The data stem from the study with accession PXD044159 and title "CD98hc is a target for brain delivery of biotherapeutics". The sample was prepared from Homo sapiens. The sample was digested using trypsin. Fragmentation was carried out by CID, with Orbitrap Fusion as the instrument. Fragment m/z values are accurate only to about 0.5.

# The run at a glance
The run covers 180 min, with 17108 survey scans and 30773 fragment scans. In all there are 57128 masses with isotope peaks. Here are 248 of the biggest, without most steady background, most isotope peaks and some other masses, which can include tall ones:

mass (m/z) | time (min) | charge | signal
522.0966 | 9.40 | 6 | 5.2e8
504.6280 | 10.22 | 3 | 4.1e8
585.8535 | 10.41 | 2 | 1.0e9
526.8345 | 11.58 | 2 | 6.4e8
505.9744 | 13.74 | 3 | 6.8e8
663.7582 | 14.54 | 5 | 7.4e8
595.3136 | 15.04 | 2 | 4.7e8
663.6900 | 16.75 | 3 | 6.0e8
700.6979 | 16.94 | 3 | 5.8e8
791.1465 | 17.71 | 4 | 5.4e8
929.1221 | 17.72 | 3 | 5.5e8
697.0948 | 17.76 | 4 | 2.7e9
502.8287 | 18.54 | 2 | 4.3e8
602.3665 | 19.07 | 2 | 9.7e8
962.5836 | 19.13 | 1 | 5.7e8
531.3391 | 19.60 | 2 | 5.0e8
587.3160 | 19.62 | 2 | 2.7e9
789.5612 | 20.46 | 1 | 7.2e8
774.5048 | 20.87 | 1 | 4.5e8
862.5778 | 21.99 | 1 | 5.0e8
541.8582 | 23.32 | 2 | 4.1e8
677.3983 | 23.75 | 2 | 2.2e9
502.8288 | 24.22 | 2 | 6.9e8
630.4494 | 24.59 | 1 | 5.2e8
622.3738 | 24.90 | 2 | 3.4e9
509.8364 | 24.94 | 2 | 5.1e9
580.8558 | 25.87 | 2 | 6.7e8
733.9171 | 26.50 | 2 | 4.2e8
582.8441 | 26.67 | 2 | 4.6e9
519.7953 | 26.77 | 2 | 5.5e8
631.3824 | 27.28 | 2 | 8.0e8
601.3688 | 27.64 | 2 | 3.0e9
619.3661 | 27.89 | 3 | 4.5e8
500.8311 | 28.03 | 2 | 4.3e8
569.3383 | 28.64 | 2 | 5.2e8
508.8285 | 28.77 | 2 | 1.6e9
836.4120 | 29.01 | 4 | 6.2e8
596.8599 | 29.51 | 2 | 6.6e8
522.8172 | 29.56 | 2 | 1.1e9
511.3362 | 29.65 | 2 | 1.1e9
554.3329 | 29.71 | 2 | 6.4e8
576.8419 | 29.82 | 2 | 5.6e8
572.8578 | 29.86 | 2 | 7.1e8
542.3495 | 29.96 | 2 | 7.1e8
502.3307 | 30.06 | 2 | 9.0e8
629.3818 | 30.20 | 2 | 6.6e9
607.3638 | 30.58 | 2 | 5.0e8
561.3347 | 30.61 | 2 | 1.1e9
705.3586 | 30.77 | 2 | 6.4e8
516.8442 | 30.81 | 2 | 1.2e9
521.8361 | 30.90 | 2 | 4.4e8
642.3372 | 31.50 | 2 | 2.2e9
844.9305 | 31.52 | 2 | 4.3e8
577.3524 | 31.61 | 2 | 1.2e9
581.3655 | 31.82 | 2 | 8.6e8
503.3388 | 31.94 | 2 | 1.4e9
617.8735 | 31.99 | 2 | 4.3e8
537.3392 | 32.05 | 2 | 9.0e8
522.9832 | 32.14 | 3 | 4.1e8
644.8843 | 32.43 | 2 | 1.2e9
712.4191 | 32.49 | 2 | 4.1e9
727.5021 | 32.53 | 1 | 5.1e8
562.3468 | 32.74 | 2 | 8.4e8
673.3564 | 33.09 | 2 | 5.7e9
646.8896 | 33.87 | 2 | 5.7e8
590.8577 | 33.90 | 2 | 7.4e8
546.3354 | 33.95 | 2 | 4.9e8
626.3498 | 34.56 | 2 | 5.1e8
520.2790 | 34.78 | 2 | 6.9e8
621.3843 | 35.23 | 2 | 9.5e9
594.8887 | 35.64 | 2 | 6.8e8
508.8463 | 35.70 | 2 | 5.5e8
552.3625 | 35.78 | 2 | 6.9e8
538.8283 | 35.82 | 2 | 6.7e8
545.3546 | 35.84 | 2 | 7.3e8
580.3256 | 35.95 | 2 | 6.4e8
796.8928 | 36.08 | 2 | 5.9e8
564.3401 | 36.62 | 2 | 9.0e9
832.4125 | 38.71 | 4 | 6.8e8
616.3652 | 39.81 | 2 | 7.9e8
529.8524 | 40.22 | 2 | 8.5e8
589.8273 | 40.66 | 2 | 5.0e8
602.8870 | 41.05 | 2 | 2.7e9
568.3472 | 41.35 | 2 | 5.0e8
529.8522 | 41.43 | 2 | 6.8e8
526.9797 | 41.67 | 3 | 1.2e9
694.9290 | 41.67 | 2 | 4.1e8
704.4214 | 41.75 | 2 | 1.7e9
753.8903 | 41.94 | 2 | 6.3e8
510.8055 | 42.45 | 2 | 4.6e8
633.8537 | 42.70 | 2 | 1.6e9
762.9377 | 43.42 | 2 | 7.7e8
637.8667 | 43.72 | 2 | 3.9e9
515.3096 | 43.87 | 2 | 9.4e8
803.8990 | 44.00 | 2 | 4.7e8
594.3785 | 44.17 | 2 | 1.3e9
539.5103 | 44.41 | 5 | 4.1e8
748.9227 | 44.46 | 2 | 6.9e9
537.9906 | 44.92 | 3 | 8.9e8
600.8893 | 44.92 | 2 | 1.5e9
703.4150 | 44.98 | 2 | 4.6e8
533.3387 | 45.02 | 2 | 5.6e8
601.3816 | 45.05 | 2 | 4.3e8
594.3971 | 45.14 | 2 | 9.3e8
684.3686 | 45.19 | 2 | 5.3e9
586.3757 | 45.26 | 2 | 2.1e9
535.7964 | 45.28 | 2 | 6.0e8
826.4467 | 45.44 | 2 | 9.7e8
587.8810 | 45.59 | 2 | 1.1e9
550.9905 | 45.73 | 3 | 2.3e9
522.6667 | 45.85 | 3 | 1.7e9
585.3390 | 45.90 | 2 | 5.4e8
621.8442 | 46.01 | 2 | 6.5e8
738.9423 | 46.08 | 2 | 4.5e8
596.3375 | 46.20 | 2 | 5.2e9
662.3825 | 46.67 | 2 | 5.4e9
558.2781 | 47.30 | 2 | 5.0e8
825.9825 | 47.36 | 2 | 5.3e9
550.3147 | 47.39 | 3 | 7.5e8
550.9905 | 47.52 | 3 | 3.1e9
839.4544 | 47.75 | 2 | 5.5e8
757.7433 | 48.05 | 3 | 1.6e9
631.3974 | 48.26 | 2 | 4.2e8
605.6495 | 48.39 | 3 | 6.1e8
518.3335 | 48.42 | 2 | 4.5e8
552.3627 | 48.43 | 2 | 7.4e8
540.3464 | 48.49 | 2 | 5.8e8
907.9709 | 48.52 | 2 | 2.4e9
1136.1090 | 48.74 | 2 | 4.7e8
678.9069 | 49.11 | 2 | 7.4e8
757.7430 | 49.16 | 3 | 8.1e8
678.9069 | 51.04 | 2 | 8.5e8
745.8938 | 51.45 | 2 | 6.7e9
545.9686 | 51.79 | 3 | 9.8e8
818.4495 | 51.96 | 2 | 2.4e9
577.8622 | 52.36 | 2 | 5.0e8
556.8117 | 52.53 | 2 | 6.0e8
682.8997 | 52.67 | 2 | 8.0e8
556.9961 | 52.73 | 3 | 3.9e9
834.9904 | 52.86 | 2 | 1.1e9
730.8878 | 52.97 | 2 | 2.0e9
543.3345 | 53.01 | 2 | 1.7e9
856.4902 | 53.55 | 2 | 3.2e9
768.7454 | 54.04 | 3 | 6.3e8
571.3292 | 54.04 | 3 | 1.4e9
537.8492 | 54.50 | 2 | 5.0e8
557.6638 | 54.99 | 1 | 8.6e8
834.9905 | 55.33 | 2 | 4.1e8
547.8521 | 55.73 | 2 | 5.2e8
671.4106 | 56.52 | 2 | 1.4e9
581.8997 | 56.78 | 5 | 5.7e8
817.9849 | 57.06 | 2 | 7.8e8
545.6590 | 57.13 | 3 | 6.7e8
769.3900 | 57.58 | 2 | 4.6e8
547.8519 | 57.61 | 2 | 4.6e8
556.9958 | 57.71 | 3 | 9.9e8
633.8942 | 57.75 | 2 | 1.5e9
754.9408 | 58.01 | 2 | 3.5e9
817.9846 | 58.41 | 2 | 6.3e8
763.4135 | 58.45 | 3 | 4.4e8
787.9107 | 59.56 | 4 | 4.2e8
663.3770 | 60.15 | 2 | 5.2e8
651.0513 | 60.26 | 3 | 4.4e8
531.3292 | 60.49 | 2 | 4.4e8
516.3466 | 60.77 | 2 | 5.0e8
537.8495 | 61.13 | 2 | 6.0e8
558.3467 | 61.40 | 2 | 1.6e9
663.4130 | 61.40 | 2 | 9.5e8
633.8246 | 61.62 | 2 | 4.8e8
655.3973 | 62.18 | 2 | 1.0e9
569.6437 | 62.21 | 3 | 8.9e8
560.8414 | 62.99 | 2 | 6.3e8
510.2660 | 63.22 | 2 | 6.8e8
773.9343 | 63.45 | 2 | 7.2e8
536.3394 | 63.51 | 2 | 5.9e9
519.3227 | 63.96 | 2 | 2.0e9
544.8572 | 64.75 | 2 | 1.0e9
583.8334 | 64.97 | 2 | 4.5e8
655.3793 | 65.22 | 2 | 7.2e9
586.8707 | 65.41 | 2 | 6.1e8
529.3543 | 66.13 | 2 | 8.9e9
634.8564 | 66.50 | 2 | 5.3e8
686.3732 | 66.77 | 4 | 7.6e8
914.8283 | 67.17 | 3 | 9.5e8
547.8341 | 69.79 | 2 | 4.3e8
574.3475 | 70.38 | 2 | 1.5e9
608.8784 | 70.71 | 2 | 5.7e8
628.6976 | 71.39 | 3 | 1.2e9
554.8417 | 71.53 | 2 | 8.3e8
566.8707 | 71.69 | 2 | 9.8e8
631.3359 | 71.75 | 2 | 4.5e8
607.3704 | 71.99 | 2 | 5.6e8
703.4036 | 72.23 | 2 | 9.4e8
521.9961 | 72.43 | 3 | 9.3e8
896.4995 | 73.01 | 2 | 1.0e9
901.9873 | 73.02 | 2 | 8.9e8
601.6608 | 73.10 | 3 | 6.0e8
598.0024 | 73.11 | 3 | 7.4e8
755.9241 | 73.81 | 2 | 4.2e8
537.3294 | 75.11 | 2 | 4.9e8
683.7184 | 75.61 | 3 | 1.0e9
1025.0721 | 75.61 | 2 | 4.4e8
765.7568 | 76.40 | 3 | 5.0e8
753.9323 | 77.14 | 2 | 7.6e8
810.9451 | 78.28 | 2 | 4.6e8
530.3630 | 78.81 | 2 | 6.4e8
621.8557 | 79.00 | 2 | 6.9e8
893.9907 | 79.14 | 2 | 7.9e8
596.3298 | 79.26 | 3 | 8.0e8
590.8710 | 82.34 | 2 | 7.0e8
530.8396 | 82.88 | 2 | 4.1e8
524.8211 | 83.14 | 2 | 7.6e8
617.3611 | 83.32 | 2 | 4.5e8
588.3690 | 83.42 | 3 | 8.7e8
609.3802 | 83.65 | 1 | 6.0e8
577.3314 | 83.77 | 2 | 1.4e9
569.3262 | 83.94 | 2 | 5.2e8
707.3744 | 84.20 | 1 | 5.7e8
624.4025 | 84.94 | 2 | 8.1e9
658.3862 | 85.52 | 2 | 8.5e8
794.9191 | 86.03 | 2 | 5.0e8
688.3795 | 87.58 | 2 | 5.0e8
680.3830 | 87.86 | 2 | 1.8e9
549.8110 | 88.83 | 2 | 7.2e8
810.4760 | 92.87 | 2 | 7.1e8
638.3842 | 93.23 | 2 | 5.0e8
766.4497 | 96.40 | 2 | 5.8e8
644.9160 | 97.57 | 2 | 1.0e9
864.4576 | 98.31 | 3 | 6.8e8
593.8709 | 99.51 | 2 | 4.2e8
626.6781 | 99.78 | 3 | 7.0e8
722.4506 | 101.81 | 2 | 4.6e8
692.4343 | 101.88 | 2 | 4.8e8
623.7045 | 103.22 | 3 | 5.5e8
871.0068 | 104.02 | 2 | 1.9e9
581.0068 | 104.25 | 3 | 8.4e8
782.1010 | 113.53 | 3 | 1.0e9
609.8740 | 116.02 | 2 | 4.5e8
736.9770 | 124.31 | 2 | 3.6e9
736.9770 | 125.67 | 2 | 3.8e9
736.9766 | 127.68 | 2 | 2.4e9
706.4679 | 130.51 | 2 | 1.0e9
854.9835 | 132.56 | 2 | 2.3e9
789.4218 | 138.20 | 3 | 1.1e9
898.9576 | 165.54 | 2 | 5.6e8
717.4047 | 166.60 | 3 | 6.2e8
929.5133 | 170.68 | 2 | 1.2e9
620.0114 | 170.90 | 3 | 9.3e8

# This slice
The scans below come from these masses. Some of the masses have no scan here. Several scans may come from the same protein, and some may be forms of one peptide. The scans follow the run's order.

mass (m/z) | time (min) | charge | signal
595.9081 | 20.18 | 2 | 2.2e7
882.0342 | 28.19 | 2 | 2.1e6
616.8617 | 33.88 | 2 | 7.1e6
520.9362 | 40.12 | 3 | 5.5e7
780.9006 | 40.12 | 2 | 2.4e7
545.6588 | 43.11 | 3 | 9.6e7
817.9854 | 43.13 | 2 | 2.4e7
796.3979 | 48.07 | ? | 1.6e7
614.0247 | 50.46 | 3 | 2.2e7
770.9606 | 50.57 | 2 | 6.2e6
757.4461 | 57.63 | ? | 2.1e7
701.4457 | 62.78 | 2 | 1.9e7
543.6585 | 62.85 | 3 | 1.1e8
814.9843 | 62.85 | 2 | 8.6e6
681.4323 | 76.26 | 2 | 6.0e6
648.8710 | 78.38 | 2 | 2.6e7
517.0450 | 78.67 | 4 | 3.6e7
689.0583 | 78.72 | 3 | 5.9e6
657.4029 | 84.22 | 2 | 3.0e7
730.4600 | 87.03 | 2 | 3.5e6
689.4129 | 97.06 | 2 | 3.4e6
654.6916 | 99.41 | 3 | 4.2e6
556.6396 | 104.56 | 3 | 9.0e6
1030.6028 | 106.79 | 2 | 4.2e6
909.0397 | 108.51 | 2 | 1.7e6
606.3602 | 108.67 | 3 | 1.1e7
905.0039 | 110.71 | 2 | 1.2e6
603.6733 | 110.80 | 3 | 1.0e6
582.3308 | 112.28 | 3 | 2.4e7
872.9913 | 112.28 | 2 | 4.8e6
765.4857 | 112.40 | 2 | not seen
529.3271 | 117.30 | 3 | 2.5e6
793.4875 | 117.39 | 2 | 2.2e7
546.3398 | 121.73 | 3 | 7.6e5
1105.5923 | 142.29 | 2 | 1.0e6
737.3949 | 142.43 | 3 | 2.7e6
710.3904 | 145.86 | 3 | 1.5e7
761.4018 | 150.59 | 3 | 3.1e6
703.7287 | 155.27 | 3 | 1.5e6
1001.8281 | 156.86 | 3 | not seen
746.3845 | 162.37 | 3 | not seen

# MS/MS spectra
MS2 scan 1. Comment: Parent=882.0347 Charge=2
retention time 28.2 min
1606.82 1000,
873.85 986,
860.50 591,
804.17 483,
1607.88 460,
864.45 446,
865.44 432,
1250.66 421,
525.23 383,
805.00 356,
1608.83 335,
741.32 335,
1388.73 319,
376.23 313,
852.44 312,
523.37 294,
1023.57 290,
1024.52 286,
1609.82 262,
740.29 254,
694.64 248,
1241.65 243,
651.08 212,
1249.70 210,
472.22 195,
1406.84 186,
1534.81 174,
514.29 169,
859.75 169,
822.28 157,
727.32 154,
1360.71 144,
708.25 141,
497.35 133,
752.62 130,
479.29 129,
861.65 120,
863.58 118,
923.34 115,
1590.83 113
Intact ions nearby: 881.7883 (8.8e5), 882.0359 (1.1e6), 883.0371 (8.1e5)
Peptide call: [+229.1629]-KRPETVATQFK[+229.1629] - tentative, 50%; alternatively K[+229.1629]RPETVATQFK[+229.1629] - speculative, 30%
Localization is not certain.
From: Unconventional myosin-Ic (MYO1C, O00159), if the peptide is right
What each peak is under the best match:
376.23 y1+
497.35 b2-NH3+
514.29 b2+
523.37 y2+
694.64 b10++ or y10-H2O++
740.29 b4+
752.62 y4+
873.85 prec-NH3++
1023.57 y7+
1249.70 y9+
1388.73 y10-NH3+

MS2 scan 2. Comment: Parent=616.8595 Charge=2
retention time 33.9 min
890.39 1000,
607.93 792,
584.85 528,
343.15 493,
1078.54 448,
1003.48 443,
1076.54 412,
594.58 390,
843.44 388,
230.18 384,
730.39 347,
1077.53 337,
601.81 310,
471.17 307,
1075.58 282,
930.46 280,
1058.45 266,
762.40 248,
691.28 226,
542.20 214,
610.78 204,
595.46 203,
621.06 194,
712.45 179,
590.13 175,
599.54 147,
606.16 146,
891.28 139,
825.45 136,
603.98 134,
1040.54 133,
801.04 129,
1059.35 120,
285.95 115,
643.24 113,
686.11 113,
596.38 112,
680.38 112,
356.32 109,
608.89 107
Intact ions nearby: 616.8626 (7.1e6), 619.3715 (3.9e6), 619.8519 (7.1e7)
Peptide call: [+229.1629]-LQATSISQR - firm, 99%
From: Rho guanine nucleotide exchange factor TIAM1 (TIAM1, Q13009)
What each peak is:
343.15 b1+
471.17 b2+
542.20 b3+
590.13 y5+
607.93 prec-H2O++
643.24 b4+
691.28 y6+
730.39 b5+
762.40 y7+
825.45 b6-H2O+
843.44 b6+
890.39 y8+
891.28 y8+ 13C
930.46 b7+
1040.54 b8-H2O+
1058.45 b8+
1059.35 b8+ 13C

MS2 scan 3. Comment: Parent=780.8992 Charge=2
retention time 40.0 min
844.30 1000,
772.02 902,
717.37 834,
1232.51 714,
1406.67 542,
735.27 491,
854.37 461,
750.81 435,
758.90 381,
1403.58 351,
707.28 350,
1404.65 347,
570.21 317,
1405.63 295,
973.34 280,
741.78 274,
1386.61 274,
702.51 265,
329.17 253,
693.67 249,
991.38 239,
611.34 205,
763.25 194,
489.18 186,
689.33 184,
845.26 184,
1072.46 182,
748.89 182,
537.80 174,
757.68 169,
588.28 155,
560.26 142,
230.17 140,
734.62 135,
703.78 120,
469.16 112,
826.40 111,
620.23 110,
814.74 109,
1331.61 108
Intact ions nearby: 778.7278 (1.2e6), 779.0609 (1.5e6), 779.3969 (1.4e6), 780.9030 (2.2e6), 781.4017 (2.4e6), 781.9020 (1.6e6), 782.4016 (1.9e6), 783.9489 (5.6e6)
Peptide call: [+229.1629]-VC[+57.0215]VEHHTFFR - firm, 99%
From: Band 4.1-like protein 3 (EPB41L3, Q9Y2J2) (or a close relative)
What each peak is:
329.17 b1+
469.16 y3+
489.18 b2+
560.26 a3+
570.21 y4+
588.28 b3+
620.23 b8++
689.33 a4+
693.67 b9++
707.28 y5+
717.37 b4+
772.02 prec-H2O++
826.40 a5+ or y6-H2O+
844.30 y6+
845.26 y6+ 13C
854.37 b5+
973.34 y7+
991.38 b6+
1072.46 y8+
1232.51 y9+
1386.61 b9+

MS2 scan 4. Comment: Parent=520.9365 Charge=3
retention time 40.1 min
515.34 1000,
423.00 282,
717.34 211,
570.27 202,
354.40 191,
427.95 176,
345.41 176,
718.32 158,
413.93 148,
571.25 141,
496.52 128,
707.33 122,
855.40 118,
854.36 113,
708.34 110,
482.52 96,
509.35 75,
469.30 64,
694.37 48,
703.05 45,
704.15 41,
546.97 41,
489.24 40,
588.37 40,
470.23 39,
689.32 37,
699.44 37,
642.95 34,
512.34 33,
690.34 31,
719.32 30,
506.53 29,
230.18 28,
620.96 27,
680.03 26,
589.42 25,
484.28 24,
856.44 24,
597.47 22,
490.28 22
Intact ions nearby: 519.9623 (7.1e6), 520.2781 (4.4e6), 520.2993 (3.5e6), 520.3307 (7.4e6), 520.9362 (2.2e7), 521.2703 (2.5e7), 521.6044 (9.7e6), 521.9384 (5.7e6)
Same neutral mass as scan 3, in a different charge state and at about the same time. The peaks in common include scan 3's b2+, b3+, b4+, b5+, y3+, y4+ and y5+.
Peptide call: [+229.1629]-VC[+57.0215]VEHHTFFR - firm, 99%
From: Band 4.1-like protein 3 (EPB41L3, Q9Y2J2) (or a close relative)
What each peak is:
354.40 y5++
413.93 y6-H2O++ or b8+++
423.00 y6++
427.95 b5++
469.30 y3+
489.24 b2+
496.52 b6++
515.34 prec-H2O+++
546.97 b7++
570.27 y4+
588.37 b3+
699.44 b4-H2O+
707.33 y5+
717.34 b4+
854.36 b5+

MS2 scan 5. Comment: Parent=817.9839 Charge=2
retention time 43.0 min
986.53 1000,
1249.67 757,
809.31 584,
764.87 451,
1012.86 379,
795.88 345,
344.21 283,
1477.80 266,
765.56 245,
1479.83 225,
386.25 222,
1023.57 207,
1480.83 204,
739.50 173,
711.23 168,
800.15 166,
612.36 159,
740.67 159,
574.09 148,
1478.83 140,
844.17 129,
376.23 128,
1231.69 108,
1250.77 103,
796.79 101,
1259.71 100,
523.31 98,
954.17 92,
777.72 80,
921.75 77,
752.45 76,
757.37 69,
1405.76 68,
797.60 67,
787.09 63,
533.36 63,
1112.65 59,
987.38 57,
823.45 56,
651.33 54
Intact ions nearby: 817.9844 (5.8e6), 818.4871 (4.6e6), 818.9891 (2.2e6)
Peptide call: [+229.1629]-RPETVATQFK[+229.1629] - firm, 99%
From: Unconventional myosin-Ic (MYO1C, O00159)
What each peak is:
376.23 y1+
386.25 b1+
523.31 y2+
612.36 b3+
651.33 y3+
752.45 y4+
809.31 prec-H2O++
823.45 y5+
1023.57 y7+
1112.65 b8+
1231.69 y9-H2O+ or a9+
1249.67 y9+
1250.77 y9+ 13C
1259.71 b9+

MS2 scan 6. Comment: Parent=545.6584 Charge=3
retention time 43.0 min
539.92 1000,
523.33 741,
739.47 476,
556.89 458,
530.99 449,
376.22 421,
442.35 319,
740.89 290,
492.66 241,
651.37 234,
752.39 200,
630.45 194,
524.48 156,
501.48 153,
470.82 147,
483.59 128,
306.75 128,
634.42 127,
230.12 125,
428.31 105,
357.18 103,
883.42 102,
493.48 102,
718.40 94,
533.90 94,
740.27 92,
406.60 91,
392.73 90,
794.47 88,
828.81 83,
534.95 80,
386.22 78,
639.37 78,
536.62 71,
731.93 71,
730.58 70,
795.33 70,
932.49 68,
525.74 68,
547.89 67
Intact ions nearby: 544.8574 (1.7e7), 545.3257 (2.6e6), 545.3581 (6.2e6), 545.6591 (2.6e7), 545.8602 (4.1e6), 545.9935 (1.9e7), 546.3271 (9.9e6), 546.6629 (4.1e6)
Same neutral mass as scan 5, in a different charge state and at about the same time. Shared peaks include that scan's b1+, y1+, y2+, y3+ and y4+.
Peptide call: [+229.1629]-RPETVATQFK[+229.1629] - firm, 99%
From: Unconventional myosin-Ic (MYO1C, O00159)
What each peak is:
306.75 b3++
357.18 b4++
376.22 y1+
386.22 b1+
406.60 b5++
442.35 b6++
492.66 b7++
523.33 y2+
524.48 y2+ 13C
539.92 prec-H2O+++
547.89 b8-H2O++
556.89 b8++
630.45 b9++
634.42 y3-NH3+
651.37 y3+
752.39 y4+
794.47 b5-H2O+
883.42 b6+

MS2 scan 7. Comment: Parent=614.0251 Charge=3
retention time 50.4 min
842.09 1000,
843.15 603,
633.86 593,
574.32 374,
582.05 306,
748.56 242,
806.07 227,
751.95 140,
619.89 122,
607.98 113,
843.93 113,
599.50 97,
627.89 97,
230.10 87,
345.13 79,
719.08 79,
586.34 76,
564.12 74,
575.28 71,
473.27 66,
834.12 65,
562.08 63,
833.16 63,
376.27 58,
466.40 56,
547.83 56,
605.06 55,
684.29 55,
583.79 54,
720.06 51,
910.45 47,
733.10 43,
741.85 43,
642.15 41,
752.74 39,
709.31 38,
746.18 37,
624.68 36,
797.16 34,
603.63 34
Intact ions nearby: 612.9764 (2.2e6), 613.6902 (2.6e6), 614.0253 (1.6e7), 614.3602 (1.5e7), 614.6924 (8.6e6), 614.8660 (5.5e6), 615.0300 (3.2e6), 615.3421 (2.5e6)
Peptide call: [+229.1629]-DGAIC[+57.0215]YK[+229.1629]PTK[+229.1629] - firm, 99%
From: Lymphocyte antigen 75 (LY75, O60449)
What each peak is:
345.13 b1+
376.27 y1+
466.40 y4++
473.27 b3+
547.83 y5++
574.32 y3+
575.28 y3+ 13C
586.34 b4+
607.98 prec-H2O+++
627.89 y6++
633.86 b7++
733.10 b9++
748.56 y9++

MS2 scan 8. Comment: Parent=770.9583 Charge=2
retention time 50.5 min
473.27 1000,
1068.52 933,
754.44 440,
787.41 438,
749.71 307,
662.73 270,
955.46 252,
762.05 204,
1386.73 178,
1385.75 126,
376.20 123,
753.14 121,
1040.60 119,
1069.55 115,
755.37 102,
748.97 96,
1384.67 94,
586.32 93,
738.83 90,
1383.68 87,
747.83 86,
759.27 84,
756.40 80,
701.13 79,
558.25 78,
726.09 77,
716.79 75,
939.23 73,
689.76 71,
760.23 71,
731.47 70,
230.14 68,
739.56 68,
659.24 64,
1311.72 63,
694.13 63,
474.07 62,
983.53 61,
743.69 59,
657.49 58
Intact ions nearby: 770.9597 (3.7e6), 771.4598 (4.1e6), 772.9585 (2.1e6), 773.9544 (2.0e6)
Peptide call: [+229.1629]-GPSSTQPALPK[+229.1629] - firm, 99%
From: NADH dehydrogenase [ubiquinone] iron-sulfur protein 7, mitochondrial (NDUFS7, O75251)
What each peak is:
376.20 y1+
473.27 y2+
558.25 b4+
586.32 y3+
657.49 y4+
659.24 b5+
754.44 y5+
755.37 y5+ 13C
759.27 a6+
762.05 prec-H2O++
787.41 b6+
955.46 b8+
983.53 y7+
1040.60 a9+
1068.52 b9+
1069.55 b9+ 13C

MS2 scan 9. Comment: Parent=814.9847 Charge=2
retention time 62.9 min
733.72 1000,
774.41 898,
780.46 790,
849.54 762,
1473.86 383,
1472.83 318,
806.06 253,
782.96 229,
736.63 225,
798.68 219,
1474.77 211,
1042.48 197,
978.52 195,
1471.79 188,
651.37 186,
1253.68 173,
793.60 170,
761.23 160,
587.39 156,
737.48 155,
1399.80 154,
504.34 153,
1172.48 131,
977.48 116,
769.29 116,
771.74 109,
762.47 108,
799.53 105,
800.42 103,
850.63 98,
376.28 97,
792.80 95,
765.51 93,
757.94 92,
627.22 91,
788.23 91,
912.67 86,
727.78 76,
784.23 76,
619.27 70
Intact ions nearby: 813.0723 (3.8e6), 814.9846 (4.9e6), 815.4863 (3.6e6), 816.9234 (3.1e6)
Peptide call: [+229.1629]-K[+229.1629]FDEFQK[+229.1629] - firm, 98%
From: Spectrin alpha chain, erythrocytic 1 (SPTA1, P02549)
What each peak is:
376.28 y1+
504.34 y2+
587.39 b1+
651.37 y3+
780.46 y4+
806.06 prec-H2O++
849.54 b3+
850.63 b3+ 13C
978.52 b4+
1042.48 y6+
1253.68 b6+

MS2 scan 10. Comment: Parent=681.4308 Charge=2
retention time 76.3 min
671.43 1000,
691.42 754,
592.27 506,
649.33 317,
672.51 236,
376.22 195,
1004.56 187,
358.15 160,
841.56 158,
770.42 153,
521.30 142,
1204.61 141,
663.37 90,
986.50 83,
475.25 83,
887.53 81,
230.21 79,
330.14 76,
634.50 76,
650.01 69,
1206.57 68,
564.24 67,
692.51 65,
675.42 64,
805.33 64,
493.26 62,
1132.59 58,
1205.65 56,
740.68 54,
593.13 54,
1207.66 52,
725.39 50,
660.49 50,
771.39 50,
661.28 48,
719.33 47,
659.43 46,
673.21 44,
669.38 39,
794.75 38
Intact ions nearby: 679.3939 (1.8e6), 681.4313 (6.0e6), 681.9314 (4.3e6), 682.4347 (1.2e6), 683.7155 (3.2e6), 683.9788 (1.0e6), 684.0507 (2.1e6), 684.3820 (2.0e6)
Peptide call: [+229.1629]-QYAVPVVK[+229.1629] - firm, 99%
From: Unconventional myosin-Ic (MYO1C, O00159)
What each peak is:
330.14 a1+
358.15 b1+
376.22 y1+
475.25 y2+
493.26 a2+
521.30 b2+
564.24 a3+
592.27 b3+
593.13 b3+ 13C
663.37 a4+
671.43 y4+
691.42 b4+
692.51 b4+ 13C
770.42 y5+ or b5-H2O+
841.56 y6+
887.53 b6+
986.50 b7+
1004.56 y7+

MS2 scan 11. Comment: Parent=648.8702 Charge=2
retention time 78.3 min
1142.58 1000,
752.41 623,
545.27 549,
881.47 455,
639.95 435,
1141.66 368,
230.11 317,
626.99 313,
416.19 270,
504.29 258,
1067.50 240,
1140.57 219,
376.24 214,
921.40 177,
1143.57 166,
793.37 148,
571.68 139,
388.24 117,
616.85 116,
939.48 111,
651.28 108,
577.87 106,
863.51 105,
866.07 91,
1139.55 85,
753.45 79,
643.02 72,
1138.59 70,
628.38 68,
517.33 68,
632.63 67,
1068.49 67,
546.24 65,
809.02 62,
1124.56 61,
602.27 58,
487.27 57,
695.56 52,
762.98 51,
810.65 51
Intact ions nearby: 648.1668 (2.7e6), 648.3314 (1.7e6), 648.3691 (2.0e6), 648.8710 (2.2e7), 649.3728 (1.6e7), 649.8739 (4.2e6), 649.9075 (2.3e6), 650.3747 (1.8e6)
Peptide call: unknown

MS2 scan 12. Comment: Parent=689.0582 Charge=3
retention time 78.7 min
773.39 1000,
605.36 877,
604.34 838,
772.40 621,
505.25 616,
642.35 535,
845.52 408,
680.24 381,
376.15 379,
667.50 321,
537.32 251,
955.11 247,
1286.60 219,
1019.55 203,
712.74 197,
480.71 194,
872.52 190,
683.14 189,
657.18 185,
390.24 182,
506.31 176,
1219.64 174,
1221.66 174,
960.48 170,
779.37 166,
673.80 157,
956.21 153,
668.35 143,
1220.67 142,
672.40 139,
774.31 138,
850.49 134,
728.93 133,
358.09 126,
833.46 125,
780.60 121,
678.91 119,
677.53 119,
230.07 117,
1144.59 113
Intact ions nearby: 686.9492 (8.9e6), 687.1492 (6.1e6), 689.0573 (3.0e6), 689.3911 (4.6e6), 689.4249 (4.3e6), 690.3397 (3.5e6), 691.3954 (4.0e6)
Peptide call: [+229.1629]-FLNVQELAAAHHEK[+229.1629] - firm, 99%
From: Spectrin alpha chain, erythrocytic 1 (SPTA1, P02549)
What each peak is:
376.15 y1+
390.24 y4++
480.71 b6++
505.25 y2+
506.31 y2+ 13C
537.32 b7++
604.34 b3+
642.35 y3+
683.14 prec-H2O+++
712.74 b11++
772.40 b12-H2O++ or b12-NH3++
779.37 y4+
833.46 y5-NH3+
845.52 b13++
850.49 y5+
960.48 b6+
1144.59 b8+
1286.60 b10+

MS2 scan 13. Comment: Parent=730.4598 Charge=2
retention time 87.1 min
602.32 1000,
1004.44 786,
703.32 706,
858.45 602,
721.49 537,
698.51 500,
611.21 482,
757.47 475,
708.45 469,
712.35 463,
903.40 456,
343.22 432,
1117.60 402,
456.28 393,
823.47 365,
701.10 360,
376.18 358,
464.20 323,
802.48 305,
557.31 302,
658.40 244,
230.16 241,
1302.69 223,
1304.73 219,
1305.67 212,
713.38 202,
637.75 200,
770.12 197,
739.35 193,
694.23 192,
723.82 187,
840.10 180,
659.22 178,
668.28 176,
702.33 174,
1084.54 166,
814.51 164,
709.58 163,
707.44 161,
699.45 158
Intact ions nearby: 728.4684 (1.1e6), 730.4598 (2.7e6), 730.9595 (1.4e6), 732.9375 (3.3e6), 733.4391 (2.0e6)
Peptide call: [+229.1629]-LITTVTPEK[+229.1629] - firm, 99%
From: Band 4.1-like protein 3 (EPB41L3, Q9Y2J2)
What each peak is:
343.22 b1+
376.18 y1+
456.28 b2+
557.31 b3+
602.32 y3+
658.40 b4+
703.32 y4+
721.49 prec-H2O++
739.35 b5-H2O+
757.47 b5+
802.48 y5+
858.45 b6+
903.40 y6+
1004.44 y7+
1084.54 b8+
1117.60 y8+

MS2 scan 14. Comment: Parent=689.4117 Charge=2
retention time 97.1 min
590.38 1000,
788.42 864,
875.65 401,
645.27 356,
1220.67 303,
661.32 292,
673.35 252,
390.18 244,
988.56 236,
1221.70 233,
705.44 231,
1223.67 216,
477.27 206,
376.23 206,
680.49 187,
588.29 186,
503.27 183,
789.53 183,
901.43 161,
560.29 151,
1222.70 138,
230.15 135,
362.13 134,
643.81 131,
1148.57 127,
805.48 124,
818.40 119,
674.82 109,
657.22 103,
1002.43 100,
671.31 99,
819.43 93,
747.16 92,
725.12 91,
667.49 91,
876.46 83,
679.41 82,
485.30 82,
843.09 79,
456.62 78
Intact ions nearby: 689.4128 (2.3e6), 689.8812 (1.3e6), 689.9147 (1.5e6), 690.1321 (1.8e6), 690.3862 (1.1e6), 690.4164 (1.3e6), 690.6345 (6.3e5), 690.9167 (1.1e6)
Peptide call: [+229.1629]-C[+57.0215]LGLDITK[+229.1629] - firm, 99%
From: Lymphocyte antigen 75 (LY75, O60449)
What each peak is:
362.13 a1+
376.23 y1+
390.18 b1+
477.27 y2+
485.30 b2-H2O+
503.27 b2+
560.29 b3+
590.38 y3+
673.35 b4+
680.49 prec-H2O++
705.44 y4+
788.42 b5+
789.53 b5+ 13C
818.40 y5+
875.65 y6+
876.46 y6+ 13C
901.43 b6+
988.56 y7+
1002.43 b7+

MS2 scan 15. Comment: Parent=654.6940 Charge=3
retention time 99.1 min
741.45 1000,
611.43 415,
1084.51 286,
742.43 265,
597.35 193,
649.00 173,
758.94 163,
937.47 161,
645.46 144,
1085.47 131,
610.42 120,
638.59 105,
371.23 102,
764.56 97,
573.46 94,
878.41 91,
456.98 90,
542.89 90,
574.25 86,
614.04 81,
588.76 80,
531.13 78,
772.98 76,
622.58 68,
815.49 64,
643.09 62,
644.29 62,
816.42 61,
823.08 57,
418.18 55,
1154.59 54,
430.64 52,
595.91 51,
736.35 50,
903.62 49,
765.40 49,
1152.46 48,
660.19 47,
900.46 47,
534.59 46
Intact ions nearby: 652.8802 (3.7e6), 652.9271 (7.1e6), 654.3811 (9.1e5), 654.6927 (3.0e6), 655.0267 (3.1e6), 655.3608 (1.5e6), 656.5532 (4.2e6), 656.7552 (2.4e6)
Peptide call: [+229.1629]-ELTYSNFHPLLVSGR - firm, 99%
From: Lymphocyte antigen 75 (LY75, O60449)
What each peak is:
371.23 y7++
418.18 y4+
531.13 y5+
542.89 b7++
573.46 b3+
611.43 b8++
614.04 y11++
649.00 prec-H2O+++
736.35 b4+
741.45 y7+
742.43 y7+ 13C
772.98 b11++
878.41 y8+
937.47 b6+
1084.51 b7+
1085.47 b7+ 13C

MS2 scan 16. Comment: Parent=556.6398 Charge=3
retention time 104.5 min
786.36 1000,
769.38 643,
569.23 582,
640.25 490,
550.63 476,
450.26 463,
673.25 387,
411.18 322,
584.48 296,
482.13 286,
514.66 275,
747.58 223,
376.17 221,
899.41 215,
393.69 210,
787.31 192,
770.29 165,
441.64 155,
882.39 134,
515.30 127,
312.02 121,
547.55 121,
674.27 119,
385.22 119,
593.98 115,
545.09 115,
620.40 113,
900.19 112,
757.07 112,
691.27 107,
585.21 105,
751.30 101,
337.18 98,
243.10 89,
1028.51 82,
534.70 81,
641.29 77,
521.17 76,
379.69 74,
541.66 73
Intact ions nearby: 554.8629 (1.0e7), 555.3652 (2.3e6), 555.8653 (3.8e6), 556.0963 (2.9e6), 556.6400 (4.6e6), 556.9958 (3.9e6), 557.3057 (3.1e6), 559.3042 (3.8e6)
Peptide call: [+229.1629]-WEQLLEASAVHR - firm, 99%
From: Spectrin alpha chain, erythrocytic 1 (SPTA1, P02549)
What each peak is:
312.02 y2+
376.17 y7-H2O++
385.22 y7++
411.18 y3+
441.64 y8++
450.26 b5++
482.13 y4+
514.66 b6++
545.09 b2+
569.23 y5+
593.98 b8++
620.40 b9-H2O++
640.25 y6+
641.29 y6+ 13C
673.25 b3+
674.27 b3+ 13C
747.58 b11++
751.30 y7-H2O+
769.38 y7+
770.29 y7+ 13C
786.36 b4+
787.31 b4+ 13C
882.39 y8+
899.41 b5+
1028.51 b6+

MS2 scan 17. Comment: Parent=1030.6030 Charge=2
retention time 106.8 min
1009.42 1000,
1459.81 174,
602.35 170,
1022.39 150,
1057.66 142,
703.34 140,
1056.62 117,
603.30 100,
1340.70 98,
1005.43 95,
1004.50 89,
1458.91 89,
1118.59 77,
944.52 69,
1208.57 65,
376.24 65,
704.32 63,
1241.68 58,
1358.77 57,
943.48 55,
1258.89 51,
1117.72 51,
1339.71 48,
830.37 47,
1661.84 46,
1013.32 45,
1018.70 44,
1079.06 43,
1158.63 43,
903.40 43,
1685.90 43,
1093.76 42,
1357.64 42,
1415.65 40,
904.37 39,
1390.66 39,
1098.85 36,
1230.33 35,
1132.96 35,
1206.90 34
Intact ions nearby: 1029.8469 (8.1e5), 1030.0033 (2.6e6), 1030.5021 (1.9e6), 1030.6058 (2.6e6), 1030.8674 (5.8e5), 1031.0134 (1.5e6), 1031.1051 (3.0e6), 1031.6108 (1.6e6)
Compared with scan 13, this peptide measures about 600.29 Da heavier. Shared peaks include that scan's y1+, y3+, y4+, y6+, y7+ and y8+. Shifted by that mass: that scan's b1+ to 943.48 (b7+ here), b2+ to 1056.62 (b8+ here), b4+ to 1258.89 (b10+ here), b5+ to 1357.64 (b11+ here), b6+ to 1458.91 (b12+ here).
Peptide call: [+229.1629]-GISQTNLITTVTPEK[+229.1629] - firm, 99%
From: Band 4.1-like protein 3 (EPB41L3, Q9Y2J2)
What each peak is:
376.24 y1+
602.35 y3+
703.34 y4+
704.32 y4+ 13C
830.37 b6+
903.40 y6+
943.48 b7+
1004.50 y7+
1022.39 prec-NH3++
1056.62 b8+
1117.72 y8+
1241.68 b10-NH3+
1258.89 b10+
1339.71 b11-H2O+
1340.70 b11-NH3+
1357.64 b11+
1458.91 b12+

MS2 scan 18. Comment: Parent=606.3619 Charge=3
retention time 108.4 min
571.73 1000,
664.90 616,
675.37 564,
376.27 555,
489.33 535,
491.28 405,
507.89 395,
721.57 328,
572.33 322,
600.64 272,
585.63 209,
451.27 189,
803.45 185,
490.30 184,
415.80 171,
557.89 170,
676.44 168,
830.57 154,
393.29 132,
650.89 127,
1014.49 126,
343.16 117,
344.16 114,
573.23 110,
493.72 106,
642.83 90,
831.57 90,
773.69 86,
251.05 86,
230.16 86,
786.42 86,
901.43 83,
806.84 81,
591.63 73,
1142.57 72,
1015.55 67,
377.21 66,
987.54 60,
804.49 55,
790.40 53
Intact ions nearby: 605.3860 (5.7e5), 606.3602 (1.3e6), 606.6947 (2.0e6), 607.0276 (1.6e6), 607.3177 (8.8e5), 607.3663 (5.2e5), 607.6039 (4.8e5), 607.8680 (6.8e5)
Peptide call: [+229.1629]-RDVTEAIQWIK[+229.1629] - firm, 99%
From: Spectrin alpha chain, erythrocytic 1 (SPTA1, P02549)
What each peak is:
251.05 b2++
376.27 y1+
377.21 y1+ 13C
415.80 b5++
451.27 b6++
489.33 y2+
490.30 y2+ 13C
507.89 b7++
571.73 b8++
664.90 b9++
675.37 y3+
676.44 y3+ 13C
721.57 b10++
786.42 y4-NH3+
803.45 y4+
804.49 y4+ 13C
830.57 b5+
831.57 b5+ 13C
901.43 b6+
987.54 y6+
1014.49 b7+
1015.55 b7+ 13C
1142.57 b8+

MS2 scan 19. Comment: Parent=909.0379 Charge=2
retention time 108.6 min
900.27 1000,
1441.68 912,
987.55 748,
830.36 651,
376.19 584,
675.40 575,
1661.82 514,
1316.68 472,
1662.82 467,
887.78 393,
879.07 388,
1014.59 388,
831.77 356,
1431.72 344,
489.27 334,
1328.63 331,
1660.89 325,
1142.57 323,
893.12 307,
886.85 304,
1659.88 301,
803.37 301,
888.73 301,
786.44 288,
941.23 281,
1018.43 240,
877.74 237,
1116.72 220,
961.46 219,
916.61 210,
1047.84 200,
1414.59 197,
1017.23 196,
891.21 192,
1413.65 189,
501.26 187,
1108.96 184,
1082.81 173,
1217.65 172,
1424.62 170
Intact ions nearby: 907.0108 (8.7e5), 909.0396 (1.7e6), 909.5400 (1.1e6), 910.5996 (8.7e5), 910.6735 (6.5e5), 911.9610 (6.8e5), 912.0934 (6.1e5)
The same neutral mass as scan 18, at another charge and at about the same time. The peaks in common include that scan's b5+, b7+, b8+, y1+, y2+, y3+, y4+ and y6+.
Peptide call: [+229.1629]-RDVTEAIQWIK[+229.1629] - firm, 99%
From: Spectrin alpha chain, erythrocytic 1 (SPTA1, P02549)
What each peak is:
376.19 y1+
489.27 y2+
501.26 b2+
675.40 y3+
786.44 y4-NH3+
803.37 y4+
830.36 b5+
900.27 prec-H2O++
916.61 y5+
987.55 y6+
1014.59 b7+
1116.72 y7+
1142.57 b8+
1217.65 y8+
1316.68 y9+
1328.63 b9+
1413.65 y10-H2O+ or a10+
1424.62 b10-NH3+
1431.72 y10+
1441.68 b10+

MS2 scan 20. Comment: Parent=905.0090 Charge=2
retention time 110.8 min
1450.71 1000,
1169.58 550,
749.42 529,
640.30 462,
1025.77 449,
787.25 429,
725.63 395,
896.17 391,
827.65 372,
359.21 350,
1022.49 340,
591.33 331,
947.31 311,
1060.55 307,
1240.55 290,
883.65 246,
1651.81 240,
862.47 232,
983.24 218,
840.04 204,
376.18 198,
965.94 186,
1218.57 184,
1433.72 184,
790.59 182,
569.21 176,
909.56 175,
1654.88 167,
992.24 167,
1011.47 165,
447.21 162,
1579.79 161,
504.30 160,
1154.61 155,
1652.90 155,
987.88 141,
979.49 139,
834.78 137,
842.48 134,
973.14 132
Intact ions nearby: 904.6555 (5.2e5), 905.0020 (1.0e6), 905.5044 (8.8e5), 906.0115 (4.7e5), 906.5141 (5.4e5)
Peptide call: [+229.1629]-EPLAFC[+57.0215]LGTSGAK[+229.1629] - good, 90%
From: Long-chain fatty acid transport protein 1 (SLC27A1, Q6PCB7)
What each peak is:
359.21 b1+
376.18 y1+
447.21 y2+
504.30 y3+
569.21 b3+
591.33 y4+
640.30 b4+
749.42 y6+
787.25 b5+
862.47 y7+
896.17 prec-H2O++
947.31 b6+
1022.49 y8+
1060.55 b7+
1169.58 y9+
1218.57 b9+
1240.55 y10+
1433.72 b12+
1450.71 y12+

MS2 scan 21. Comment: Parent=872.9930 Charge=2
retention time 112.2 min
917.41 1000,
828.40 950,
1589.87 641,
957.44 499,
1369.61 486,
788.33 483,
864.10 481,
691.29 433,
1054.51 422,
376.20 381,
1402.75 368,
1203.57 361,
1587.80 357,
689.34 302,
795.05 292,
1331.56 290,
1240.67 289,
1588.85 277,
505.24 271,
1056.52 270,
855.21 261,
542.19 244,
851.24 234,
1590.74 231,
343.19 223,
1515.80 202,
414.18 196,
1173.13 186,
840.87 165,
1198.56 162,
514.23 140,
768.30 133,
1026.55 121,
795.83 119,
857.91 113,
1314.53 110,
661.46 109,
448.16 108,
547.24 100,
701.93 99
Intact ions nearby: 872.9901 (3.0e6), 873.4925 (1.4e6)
Peptide call: [+229.1629]-LAQFVEHWEK[+229.1629] - firm, 99%
From: Spectrin alpha chain, erythrocytic 1 (SPTA1, P02549)
What each peak is:
343.19 b1+
376.20 y1+
414.18 b2+
505.24 y2+
514.23 a3+
542.19 b3+
661.46 a4+
689.34 b4+
691.29 y3+
701.93 y9++
788.33 b5+
828.40 y4+
864.10 prec-H2O++
917.41 b6+
957.44 y5+
1026.55 a7+
1054.51 b7+
1056.52 y6+
1203.57 y7+
1240.67 b8+
1314.53 y8-NH3+
1331.56 y8+
1369.61 b9+
1402.75 y9+

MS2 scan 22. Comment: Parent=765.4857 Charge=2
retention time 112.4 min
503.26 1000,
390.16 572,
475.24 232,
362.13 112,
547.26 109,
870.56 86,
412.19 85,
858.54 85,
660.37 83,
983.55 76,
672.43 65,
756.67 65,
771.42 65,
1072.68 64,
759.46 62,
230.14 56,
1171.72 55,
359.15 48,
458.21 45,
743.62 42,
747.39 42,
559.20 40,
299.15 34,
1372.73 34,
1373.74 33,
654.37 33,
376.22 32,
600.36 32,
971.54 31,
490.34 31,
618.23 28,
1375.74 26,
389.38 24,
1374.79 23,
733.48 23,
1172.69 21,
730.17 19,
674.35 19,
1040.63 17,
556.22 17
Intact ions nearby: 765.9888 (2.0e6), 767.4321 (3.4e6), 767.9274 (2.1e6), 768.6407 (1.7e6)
Peptide call: [+229.1629]-EVTIVVLGNK[+229.1629] - firm, 99%
From: NF-kappa-B inhibitor-interacting Ras-like protein 2 (NKIRAS2, Q9NYR9)
What each peak is:
359.15 b1+
376.22 y1+
458.21 b2+
490.34 y2+
547.26 y3+
559.20 b3+
654.37 b4-H2O+
660.37 y4+
672.43 b4+
756.67 prec-H2O++
759.46 y5+
771.42 b5+
858.54 y6+
870.56 b6+
971.54 y7+
983.55 b7+
1040.63 b8+
1072.68 y8+
1171.72 y9+
1172.69 y9+ 13C

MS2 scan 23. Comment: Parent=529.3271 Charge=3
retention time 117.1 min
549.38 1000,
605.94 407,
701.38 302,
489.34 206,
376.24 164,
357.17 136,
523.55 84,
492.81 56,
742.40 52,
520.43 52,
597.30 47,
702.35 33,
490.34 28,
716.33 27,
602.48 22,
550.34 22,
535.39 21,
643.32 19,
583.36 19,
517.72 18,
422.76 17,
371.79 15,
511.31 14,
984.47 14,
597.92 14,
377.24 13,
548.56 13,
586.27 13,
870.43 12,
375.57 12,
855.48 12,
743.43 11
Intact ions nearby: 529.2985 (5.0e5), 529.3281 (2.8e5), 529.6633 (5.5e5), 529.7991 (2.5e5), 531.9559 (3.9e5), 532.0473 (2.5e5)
Peptide call: [+229.1629]-DLQGVQNLLK[+229.1629] - firm, 99%
From: Spectrin alpha chain, erythrocytic 1 (SPTA1, P02549)
What each peak is:
376.24 y1+
377.24 y1+ 13C
489.34 y2+
490.34 y2+ 13C
492.81 b7++
523.55 prec-H2O+++
549.38 b8++
602.48 y3+
605.94 b9++
716.33 y4+
742.40 b5+
743.43 b5+ 13C
870.43 b6+
984.47 b7+

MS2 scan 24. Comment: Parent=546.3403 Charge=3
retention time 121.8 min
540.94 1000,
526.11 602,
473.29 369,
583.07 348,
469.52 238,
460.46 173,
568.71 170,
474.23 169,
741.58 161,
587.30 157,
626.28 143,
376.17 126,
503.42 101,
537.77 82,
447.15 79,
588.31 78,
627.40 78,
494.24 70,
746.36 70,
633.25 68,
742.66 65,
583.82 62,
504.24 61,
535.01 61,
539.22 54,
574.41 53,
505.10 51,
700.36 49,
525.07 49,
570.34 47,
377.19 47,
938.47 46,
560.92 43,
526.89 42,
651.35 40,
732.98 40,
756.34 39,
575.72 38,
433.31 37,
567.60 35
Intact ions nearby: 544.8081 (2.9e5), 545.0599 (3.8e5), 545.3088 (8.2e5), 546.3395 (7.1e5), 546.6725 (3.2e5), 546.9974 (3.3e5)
Peptide call: [+229.1629]-DPALPTLLNPK[+229.1629] - firm, 99%
From: Mannosyl-oligosaccharide glucosidase (MOGS, Q13724)
What each peak is:
376.17 y1+
460.46 b7-H2O++
469.52 b7++
473.29 y2+
526.11 b8++
583.07 b9++
587.30 y3+
588.31 y3+ 13C
626.28 b4+
627.40 b4+ 13C
700.36 y4+

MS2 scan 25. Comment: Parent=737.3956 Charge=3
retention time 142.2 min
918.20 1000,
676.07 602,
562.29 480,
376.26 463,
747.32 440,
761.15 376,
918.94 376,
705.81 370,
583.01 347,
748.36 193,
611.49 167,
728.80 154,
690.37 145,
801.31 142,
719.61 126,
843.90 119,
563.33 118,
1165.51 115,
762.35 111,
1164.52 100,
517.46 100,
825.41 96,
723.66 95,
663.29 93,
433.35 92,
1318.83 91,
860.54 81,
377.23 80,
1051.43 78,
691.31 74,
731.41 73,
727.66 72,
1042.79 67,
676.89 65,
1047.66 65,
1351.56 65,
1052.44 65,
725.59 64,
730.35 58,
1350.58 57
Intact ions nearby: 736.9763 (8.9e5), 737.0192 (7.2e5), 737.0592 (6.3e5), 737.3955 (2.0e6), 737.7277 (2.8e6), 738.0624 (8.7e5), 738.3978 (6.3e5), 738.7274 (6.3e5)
Peptide call: [+229.1629]-TPNC[+57.0215]VSYLGELGQWK[+229.1629] - firm, 99%
From: Lymphocyte antigen 75 (LY75, O60449)
What each peak is:
376.26 y1+
377.23 y1+ 13C
517.46 b7-H2O++
562.29 y2+
563.33 y2+ 13C
583.01 b8++
611.49 b9++
676.07 b10++
690.37 y3+
691.31 y3+ 13C
705.81 y10++
730.35 y4-NH3+
731.41 prec-H2O+++
747.32 y4+
748.36 y4+ 13C
761.15 b12++
801.31 b5+
825.41 b13++
860.54 y5+
918.20 b14++
1051.43 b7+
1052.44 b7+ 13C
1164.52 b8+
1350.58 b10+

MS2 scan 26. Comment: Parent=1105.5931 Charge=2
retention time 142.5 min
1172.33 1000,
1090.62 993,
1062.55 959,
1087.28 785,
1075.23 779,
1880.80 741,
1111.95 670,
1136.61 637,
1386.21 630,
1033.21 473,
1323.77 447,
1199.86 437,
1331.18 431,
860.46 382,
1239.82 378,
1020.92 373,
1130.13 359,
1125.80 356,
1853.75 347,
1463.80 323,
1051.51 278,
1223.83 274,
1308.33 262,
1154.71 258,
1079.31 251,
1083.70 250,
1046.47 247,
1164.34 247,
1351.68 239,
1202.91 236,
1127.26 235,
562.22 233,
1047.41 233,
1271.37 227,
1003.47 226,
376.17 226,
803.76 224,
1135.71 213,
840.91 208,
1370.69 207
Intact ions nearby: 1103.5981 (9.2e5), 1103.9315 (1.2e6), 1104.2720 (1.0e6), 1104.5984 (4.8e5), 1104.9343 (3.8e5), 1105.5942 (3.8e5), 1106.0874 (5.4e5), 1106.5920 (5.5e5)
Same neutral mass as scan 25, in a different charge state and at about the same time. The peaks in common include that scan's b7+, b8+, y1+, y2+ and y5+.
Peptide call: [+229.1629]-TPNC[+57.0215]VSYLGELGQWK[+229.1629] - good, 90%
From: Lymphocyte antigen 75 (LY75, O60449)
What each peak is:
376.17 y1+
562.22 y2+
860.46 y5+
1046.47 y7+
1051.51 b7+
1164.34 b8+
1463.80 b11+

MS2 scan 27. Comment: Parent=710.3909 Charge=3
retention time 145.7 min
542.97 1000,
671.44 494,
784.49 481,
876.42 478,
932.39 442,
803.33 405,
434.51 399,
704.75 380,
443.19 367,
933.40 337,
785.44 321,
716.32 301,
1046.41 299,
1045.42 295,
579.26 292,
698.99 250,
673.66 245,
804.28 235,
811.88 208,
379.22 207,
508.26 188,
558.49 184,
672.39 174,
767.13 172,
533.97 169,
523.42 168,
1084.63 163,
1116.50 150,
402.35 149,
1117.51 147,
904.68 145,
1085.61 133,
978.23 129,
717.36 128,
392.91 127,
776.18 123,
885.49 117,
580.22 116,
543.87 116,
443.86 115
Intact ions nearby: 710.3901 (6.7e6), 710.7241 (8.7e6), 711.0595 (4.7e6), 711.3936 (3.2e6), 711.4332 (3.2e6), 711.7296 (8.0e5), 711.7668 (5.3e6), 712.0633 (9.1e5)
Peptide call: [+229.1629]-LAGSLLTQALESHAEGFR - firm, 99%
From: Mannosyl-oligosaccharide glucosidase (MOGS, Q13724)
What each peak is:
379.22 y3+
392.91 b6++
402.35 y7++
508.26 y4+
523.42 y9++
533.97 b9-H2O++
542.97 b9++
579.26 y5+
580.22 y5+ 13C
671.44 b5+
672.39 b5+ 13C
673.66 y12++
704.75 prec-H2O+++
716.32 y6+
717.36 y6+ 13C
767.13 b13-H2O++
776.18 b13++
784.49 b6+
803.33 y7+
804.28 y7+ 13C
811.88 b14++
876.42 b15++
885.49 b7+
904.68 b16++
932.39 y8+
933.40 y8+ 13C
978.23 b17++
1045.42 y9+
1084.63 b9+
1085.61 b9+ 13C
1116.50 y10+

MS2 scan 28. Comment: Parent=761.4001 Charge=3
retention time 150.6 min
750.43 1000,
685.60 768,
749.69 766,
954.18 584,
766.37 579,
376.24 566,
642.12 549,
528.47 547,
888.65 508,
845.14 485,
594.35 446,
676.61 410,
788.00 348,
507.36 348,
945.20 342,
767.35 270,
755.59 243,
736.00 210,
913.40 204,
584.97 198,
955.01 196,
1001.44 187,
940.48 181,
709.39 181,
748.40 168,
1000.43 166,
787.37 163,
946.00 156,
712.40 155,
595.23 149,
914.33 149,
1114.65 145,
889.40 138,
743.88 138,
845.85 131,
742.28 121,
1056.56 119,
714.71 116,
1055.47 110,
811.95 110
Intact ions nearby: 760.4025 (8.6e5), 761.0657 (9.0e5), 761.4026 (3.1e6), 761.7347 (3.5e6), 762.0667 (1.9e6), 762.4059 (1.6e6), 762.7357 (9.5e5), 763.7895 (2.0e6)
Peptide call: [+229.1629]-HEAFLLDLNSFGDSMK[+229.1629] - firm, 99%
From: Spectrin alpha chain, erythrocytic 1 (SPTA1, P02549)
What each peak is:
376.24 y1+
507.36 y2+
528.47 b7++
584.97 b8++
594.35 y3+
595.23 y3+ 13C
642.12 b9++
685.60 b10++
709.39 y4+
748.40 y5-H2O+
755.59 prec-H2O+++
766.37 y5+
767.35 y5+ 13C
787.37 b12++
845.14 b13++
888.65 b14++
913.40 y6+
914.33 y6+ 13C
940.48 b6+
954.18 b15++
1000.43 y7+
1055.47 b7+
1114.65 y8+

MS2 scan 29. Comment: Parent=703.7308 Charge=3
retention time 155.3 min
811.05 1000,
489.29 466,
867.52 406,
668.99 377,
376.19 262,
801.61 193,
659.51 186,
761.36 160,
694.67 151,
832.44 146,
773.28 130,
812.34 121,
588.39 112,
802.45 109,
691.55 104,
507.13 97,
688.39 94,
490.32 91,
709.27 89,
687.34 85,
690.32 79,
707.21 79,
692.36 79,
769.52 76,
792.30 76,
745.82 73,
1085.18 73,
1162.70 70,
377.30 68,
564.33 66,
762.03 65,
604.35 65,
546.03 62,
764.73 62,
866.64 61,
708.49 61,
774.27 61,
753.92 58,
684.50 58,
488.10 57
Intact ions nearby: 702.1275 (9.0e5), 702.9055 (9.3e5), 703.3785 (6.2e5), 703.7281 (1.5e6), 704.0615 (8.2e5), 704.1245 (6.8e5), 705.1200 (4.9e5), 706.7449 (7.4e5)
Peptide call: [+229.1629]-FQDVIGEGNFGQVLK[+229.1629] - firm, 99%
From: Angiopoietin-1 receptor (TEK, Q02763)
What each peak is:
376.19 y1+
489.29 y2+
490.32 y2+ 13C
588.39 y3+
668.99 b10++
687.34 y11-NH3++ or y11-H2O++
688.39 b11-H2O++
761.36 b12++
811.05 b13++
832.44 b5+
867.52 b14++

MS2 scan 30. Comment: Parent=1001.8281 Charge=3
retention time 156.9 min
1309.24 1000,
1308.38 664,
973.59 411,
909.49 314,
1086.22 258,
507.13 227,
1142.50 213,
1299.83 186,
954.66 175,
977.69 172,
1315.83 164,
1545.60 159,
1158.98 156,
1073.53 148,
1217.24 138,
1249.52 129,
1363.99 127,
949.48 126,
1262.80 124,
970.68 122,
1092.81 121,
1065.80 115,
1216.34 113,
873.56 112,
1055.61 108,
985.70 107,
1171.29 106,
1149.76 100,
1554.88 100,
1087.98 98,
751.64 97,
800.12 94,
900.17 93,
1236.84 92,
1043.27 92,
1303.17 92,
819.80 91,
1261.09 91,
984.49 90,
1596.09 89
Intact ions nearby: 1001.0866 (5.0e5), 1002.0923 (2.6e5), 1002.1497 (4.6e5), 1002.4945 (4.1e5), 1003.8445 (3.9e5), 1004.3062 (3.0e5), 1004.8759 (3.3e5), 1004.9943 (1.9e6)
Peptide call: no peptide assigned

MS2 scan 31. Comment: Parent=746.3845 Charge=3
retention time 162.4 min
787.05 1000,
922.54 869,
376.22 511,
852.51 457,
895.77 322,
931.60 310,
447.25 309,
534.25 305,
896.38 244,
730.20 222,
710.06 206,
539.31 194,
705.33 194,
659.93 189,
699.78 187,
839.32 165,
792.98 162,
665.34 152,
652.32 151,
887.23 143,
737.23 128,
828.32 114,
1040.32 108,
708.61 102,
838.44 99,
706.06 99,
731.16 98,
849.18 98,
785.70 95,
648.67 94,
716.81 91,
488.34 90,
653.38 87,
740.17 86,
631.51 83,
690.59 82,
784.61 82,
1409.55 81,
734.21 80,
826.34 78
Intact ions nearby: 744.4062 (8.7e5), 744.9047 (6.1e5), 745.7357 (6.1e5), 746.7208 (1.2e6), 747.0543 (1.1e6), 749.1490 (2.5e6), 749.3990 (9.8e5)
Peptide call: [+229.1629]-FPVTFGEEC[+57.0215]LYMSAK[+229.1629] - good, 90%
From: Lymphocyte antigen 75 (LY75, O60449)
What each peak is:
376.22 y1+
447.25 y2+
534.25 y3+
648.67 b9++
665.34 y4+
699.78 y10-H2O++
705.33 b10++
708.61 y10++
787.05 b11++
828.32 y5+
852.51 b12++
895.77 b13++
922.54 b14-H2O++
931.60 b14++
1409.55 b10+

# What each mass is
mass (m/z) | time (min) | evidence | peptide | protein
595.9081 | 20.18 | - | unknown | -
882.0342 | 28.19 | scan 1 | [+229.1629]-KRPETVATQFK[+229.1629] (only a guess) | MYO1C, if the peptide is right
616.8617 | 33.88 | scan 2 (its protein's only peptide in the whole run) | [+229.1629]-LQATSISQR | TIAM1 (rests on one peptide)
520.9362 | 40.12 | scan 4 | [+229.1629]-VC[+57.0215]VEHHTFFR | EPB41L3 (or a close relative)
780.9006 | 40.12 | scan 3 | [+229.1629]-VC[+57.0215]VEHHTFFR | EPB41L3 (or a close relative)
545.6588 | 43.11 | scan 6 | [+229.1629]-RPETVATQFK[+229.1629] | MYO1C
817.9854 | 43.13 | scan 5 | [+229.1629]-RPETVATQFK[+229.1629] | MYO1C
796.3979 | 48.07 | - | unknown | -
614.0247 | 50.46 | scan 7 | [+229.1629]-DGAIC[+57.0215]YK[+229.1629]PTK[+229.1629] | LY75
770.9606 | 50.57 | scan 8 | [+229.1629]-GPSSTQPALPK[+229.1629] | NDUFS7
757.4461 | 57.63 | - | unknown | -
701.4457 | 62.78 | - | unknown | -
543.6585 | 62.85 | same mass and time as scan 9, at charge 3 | [+229.1629]-K[+229.1629]FDEFQK[+229.1629] | SPTA1
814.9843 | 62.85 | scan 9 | [+229.1629]-K[+229.1629]FDEFQK[+229.1629] | SPTA1
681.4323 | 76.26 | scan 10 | [+229.1629]-QYAVPVVK[+229.1629] | MYO1C
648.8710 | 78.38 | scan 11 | unknown | -
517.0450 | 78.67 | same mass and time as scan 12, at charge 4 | [+229.1629]-FLNVQELAAAHHEK[+229.1629] | SPTA1
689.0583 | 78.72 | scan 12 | [+229.1629]-FLNVQELAAAHHEK[+229.1629] | SPTA1
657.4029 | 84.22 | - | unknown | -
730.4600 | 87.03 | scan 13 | [+229.1629]-LITTVTPEK[+229.1629] | EPB41L3
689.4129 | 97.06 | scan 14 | [+229.1629]-C[+57.0215]LGLDITK[+229.1629] | LY75
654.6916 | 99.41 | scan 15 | [+229.1629]-ELTYSNFHPLLVSGR | LY75
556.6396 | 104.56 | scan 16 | [+229.1629]-WEQLLEASAVHR | SPTA1
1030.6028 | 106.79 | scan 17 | [+229.1629]-GISQTNLITTVTPEK[+229.1629] | EPB41L3
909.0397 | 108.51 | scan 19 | [+229.1629]-RDVTEAIQWIK[+229.1629] | SPTA1
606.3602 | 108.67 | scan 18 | [+229.1629]-RDVTEAIQWIK[+229.1629] | SPTA1
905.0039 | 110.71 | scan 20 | [+229.1629]-EPLAFC[+57.0215]LGTSGAK[+229.1629] | SLC27A1
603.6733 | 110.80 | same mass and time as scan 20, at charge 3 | [+229.1629]-EPLAFC[+57.0215]LGTSGAK[+229.1629] | SLC27A1
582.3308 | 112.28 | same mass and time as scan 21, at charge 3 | [+229.1629]-LAQFVEHWEK[+229.1629] | SPTA1
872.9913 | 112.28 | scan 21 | [+229.1629]-LAQFVEHWEK[+229.1629] | SPTA1
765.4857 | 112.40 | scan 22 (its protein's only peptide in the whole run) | [+229.1629]-EVTIVVLGNK[+229.1629] | NKIRAS2 (rests on one peptide)
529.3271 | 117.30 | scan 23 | [+229.1629]-DLQGVQNLLK[+229.1629] | SPTA1
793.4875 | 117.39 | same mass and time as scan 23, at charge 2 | [+229.1629]-DLQGVQNLLK[+229.1629] | SPTA1
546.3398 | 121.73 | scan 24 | [+229.1629]-DPALPTLLNPK[+229.1629] | MOGS
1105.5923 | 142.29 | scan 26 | [+229.1629]-TPNC[+57.0215]VSYLGELGQWK[+229.1629] | LY75
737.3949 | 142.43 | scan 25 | [+229.1629]-TPNC[+57.0215]VSYLGELGQWK[+229.1629] | LY75
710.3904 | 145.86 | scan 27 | [+229.1629]-LAGSLLTQALESHAEGFR | MOGS
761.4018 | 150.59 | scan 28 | [+229.1629]-HEAFLLDLNSFGDSMK[+229.1629] | SPTA1
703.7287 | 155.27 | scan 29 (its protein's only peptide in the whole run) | [+229.1629]-FQDVIGEGNFGQVLK[+229.1629] | TEK (rests on one peptide)
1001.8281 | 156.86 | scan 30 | unknown | -
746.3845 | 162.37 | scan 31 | [+229.1629]-FPVTFGEEC[+57.0215]LYMSAK[+229.1629] | LY75

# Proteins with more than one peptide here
- Scans 3, 4, 13 and 17: 3 peptides of Band 4.1-like protein 3 (EPB41L3, Q9Y2J2). These scans cover residues 379-388 and 458-472 of its 1087 residues. 1 of the peptides could also come from a close relative.
- Scans 5, 6 and 10: 2 peptides of Unconventional myosin-Ic (MYO1C, O00159). These scans cover residues 596-605 and 920-927 of its 1063 residues. Scan 1 may belong here too.
- Scans 7, 14, 15, 25, 26 and 31: 5 peptides of Lymphocyte antigen 75 (LY75, O60449). These scans cover residues 83-90, 459-473, 896-910, 1030-1044 and 1507-1516 of its 1722 residues.
- Scans 9, 12, 16, 18, 19, 21, 23 and 28: 7 peptides of Spectrin alpha chain, erythrocytic 1 (SPTA1, P02549). These scans cover residues 271-281, 941-956, 1119-1125, 1695-1708, 1744-1753, 1794-1803 and 2017-2028 of its 2419 residues.
- Scans 24 and 27: 2 peptides of Mannosyl-oligosaccharide glucosidase (MOGS, Q13724). These scans cover residues 352-369 and 566-576 of its 837 residues.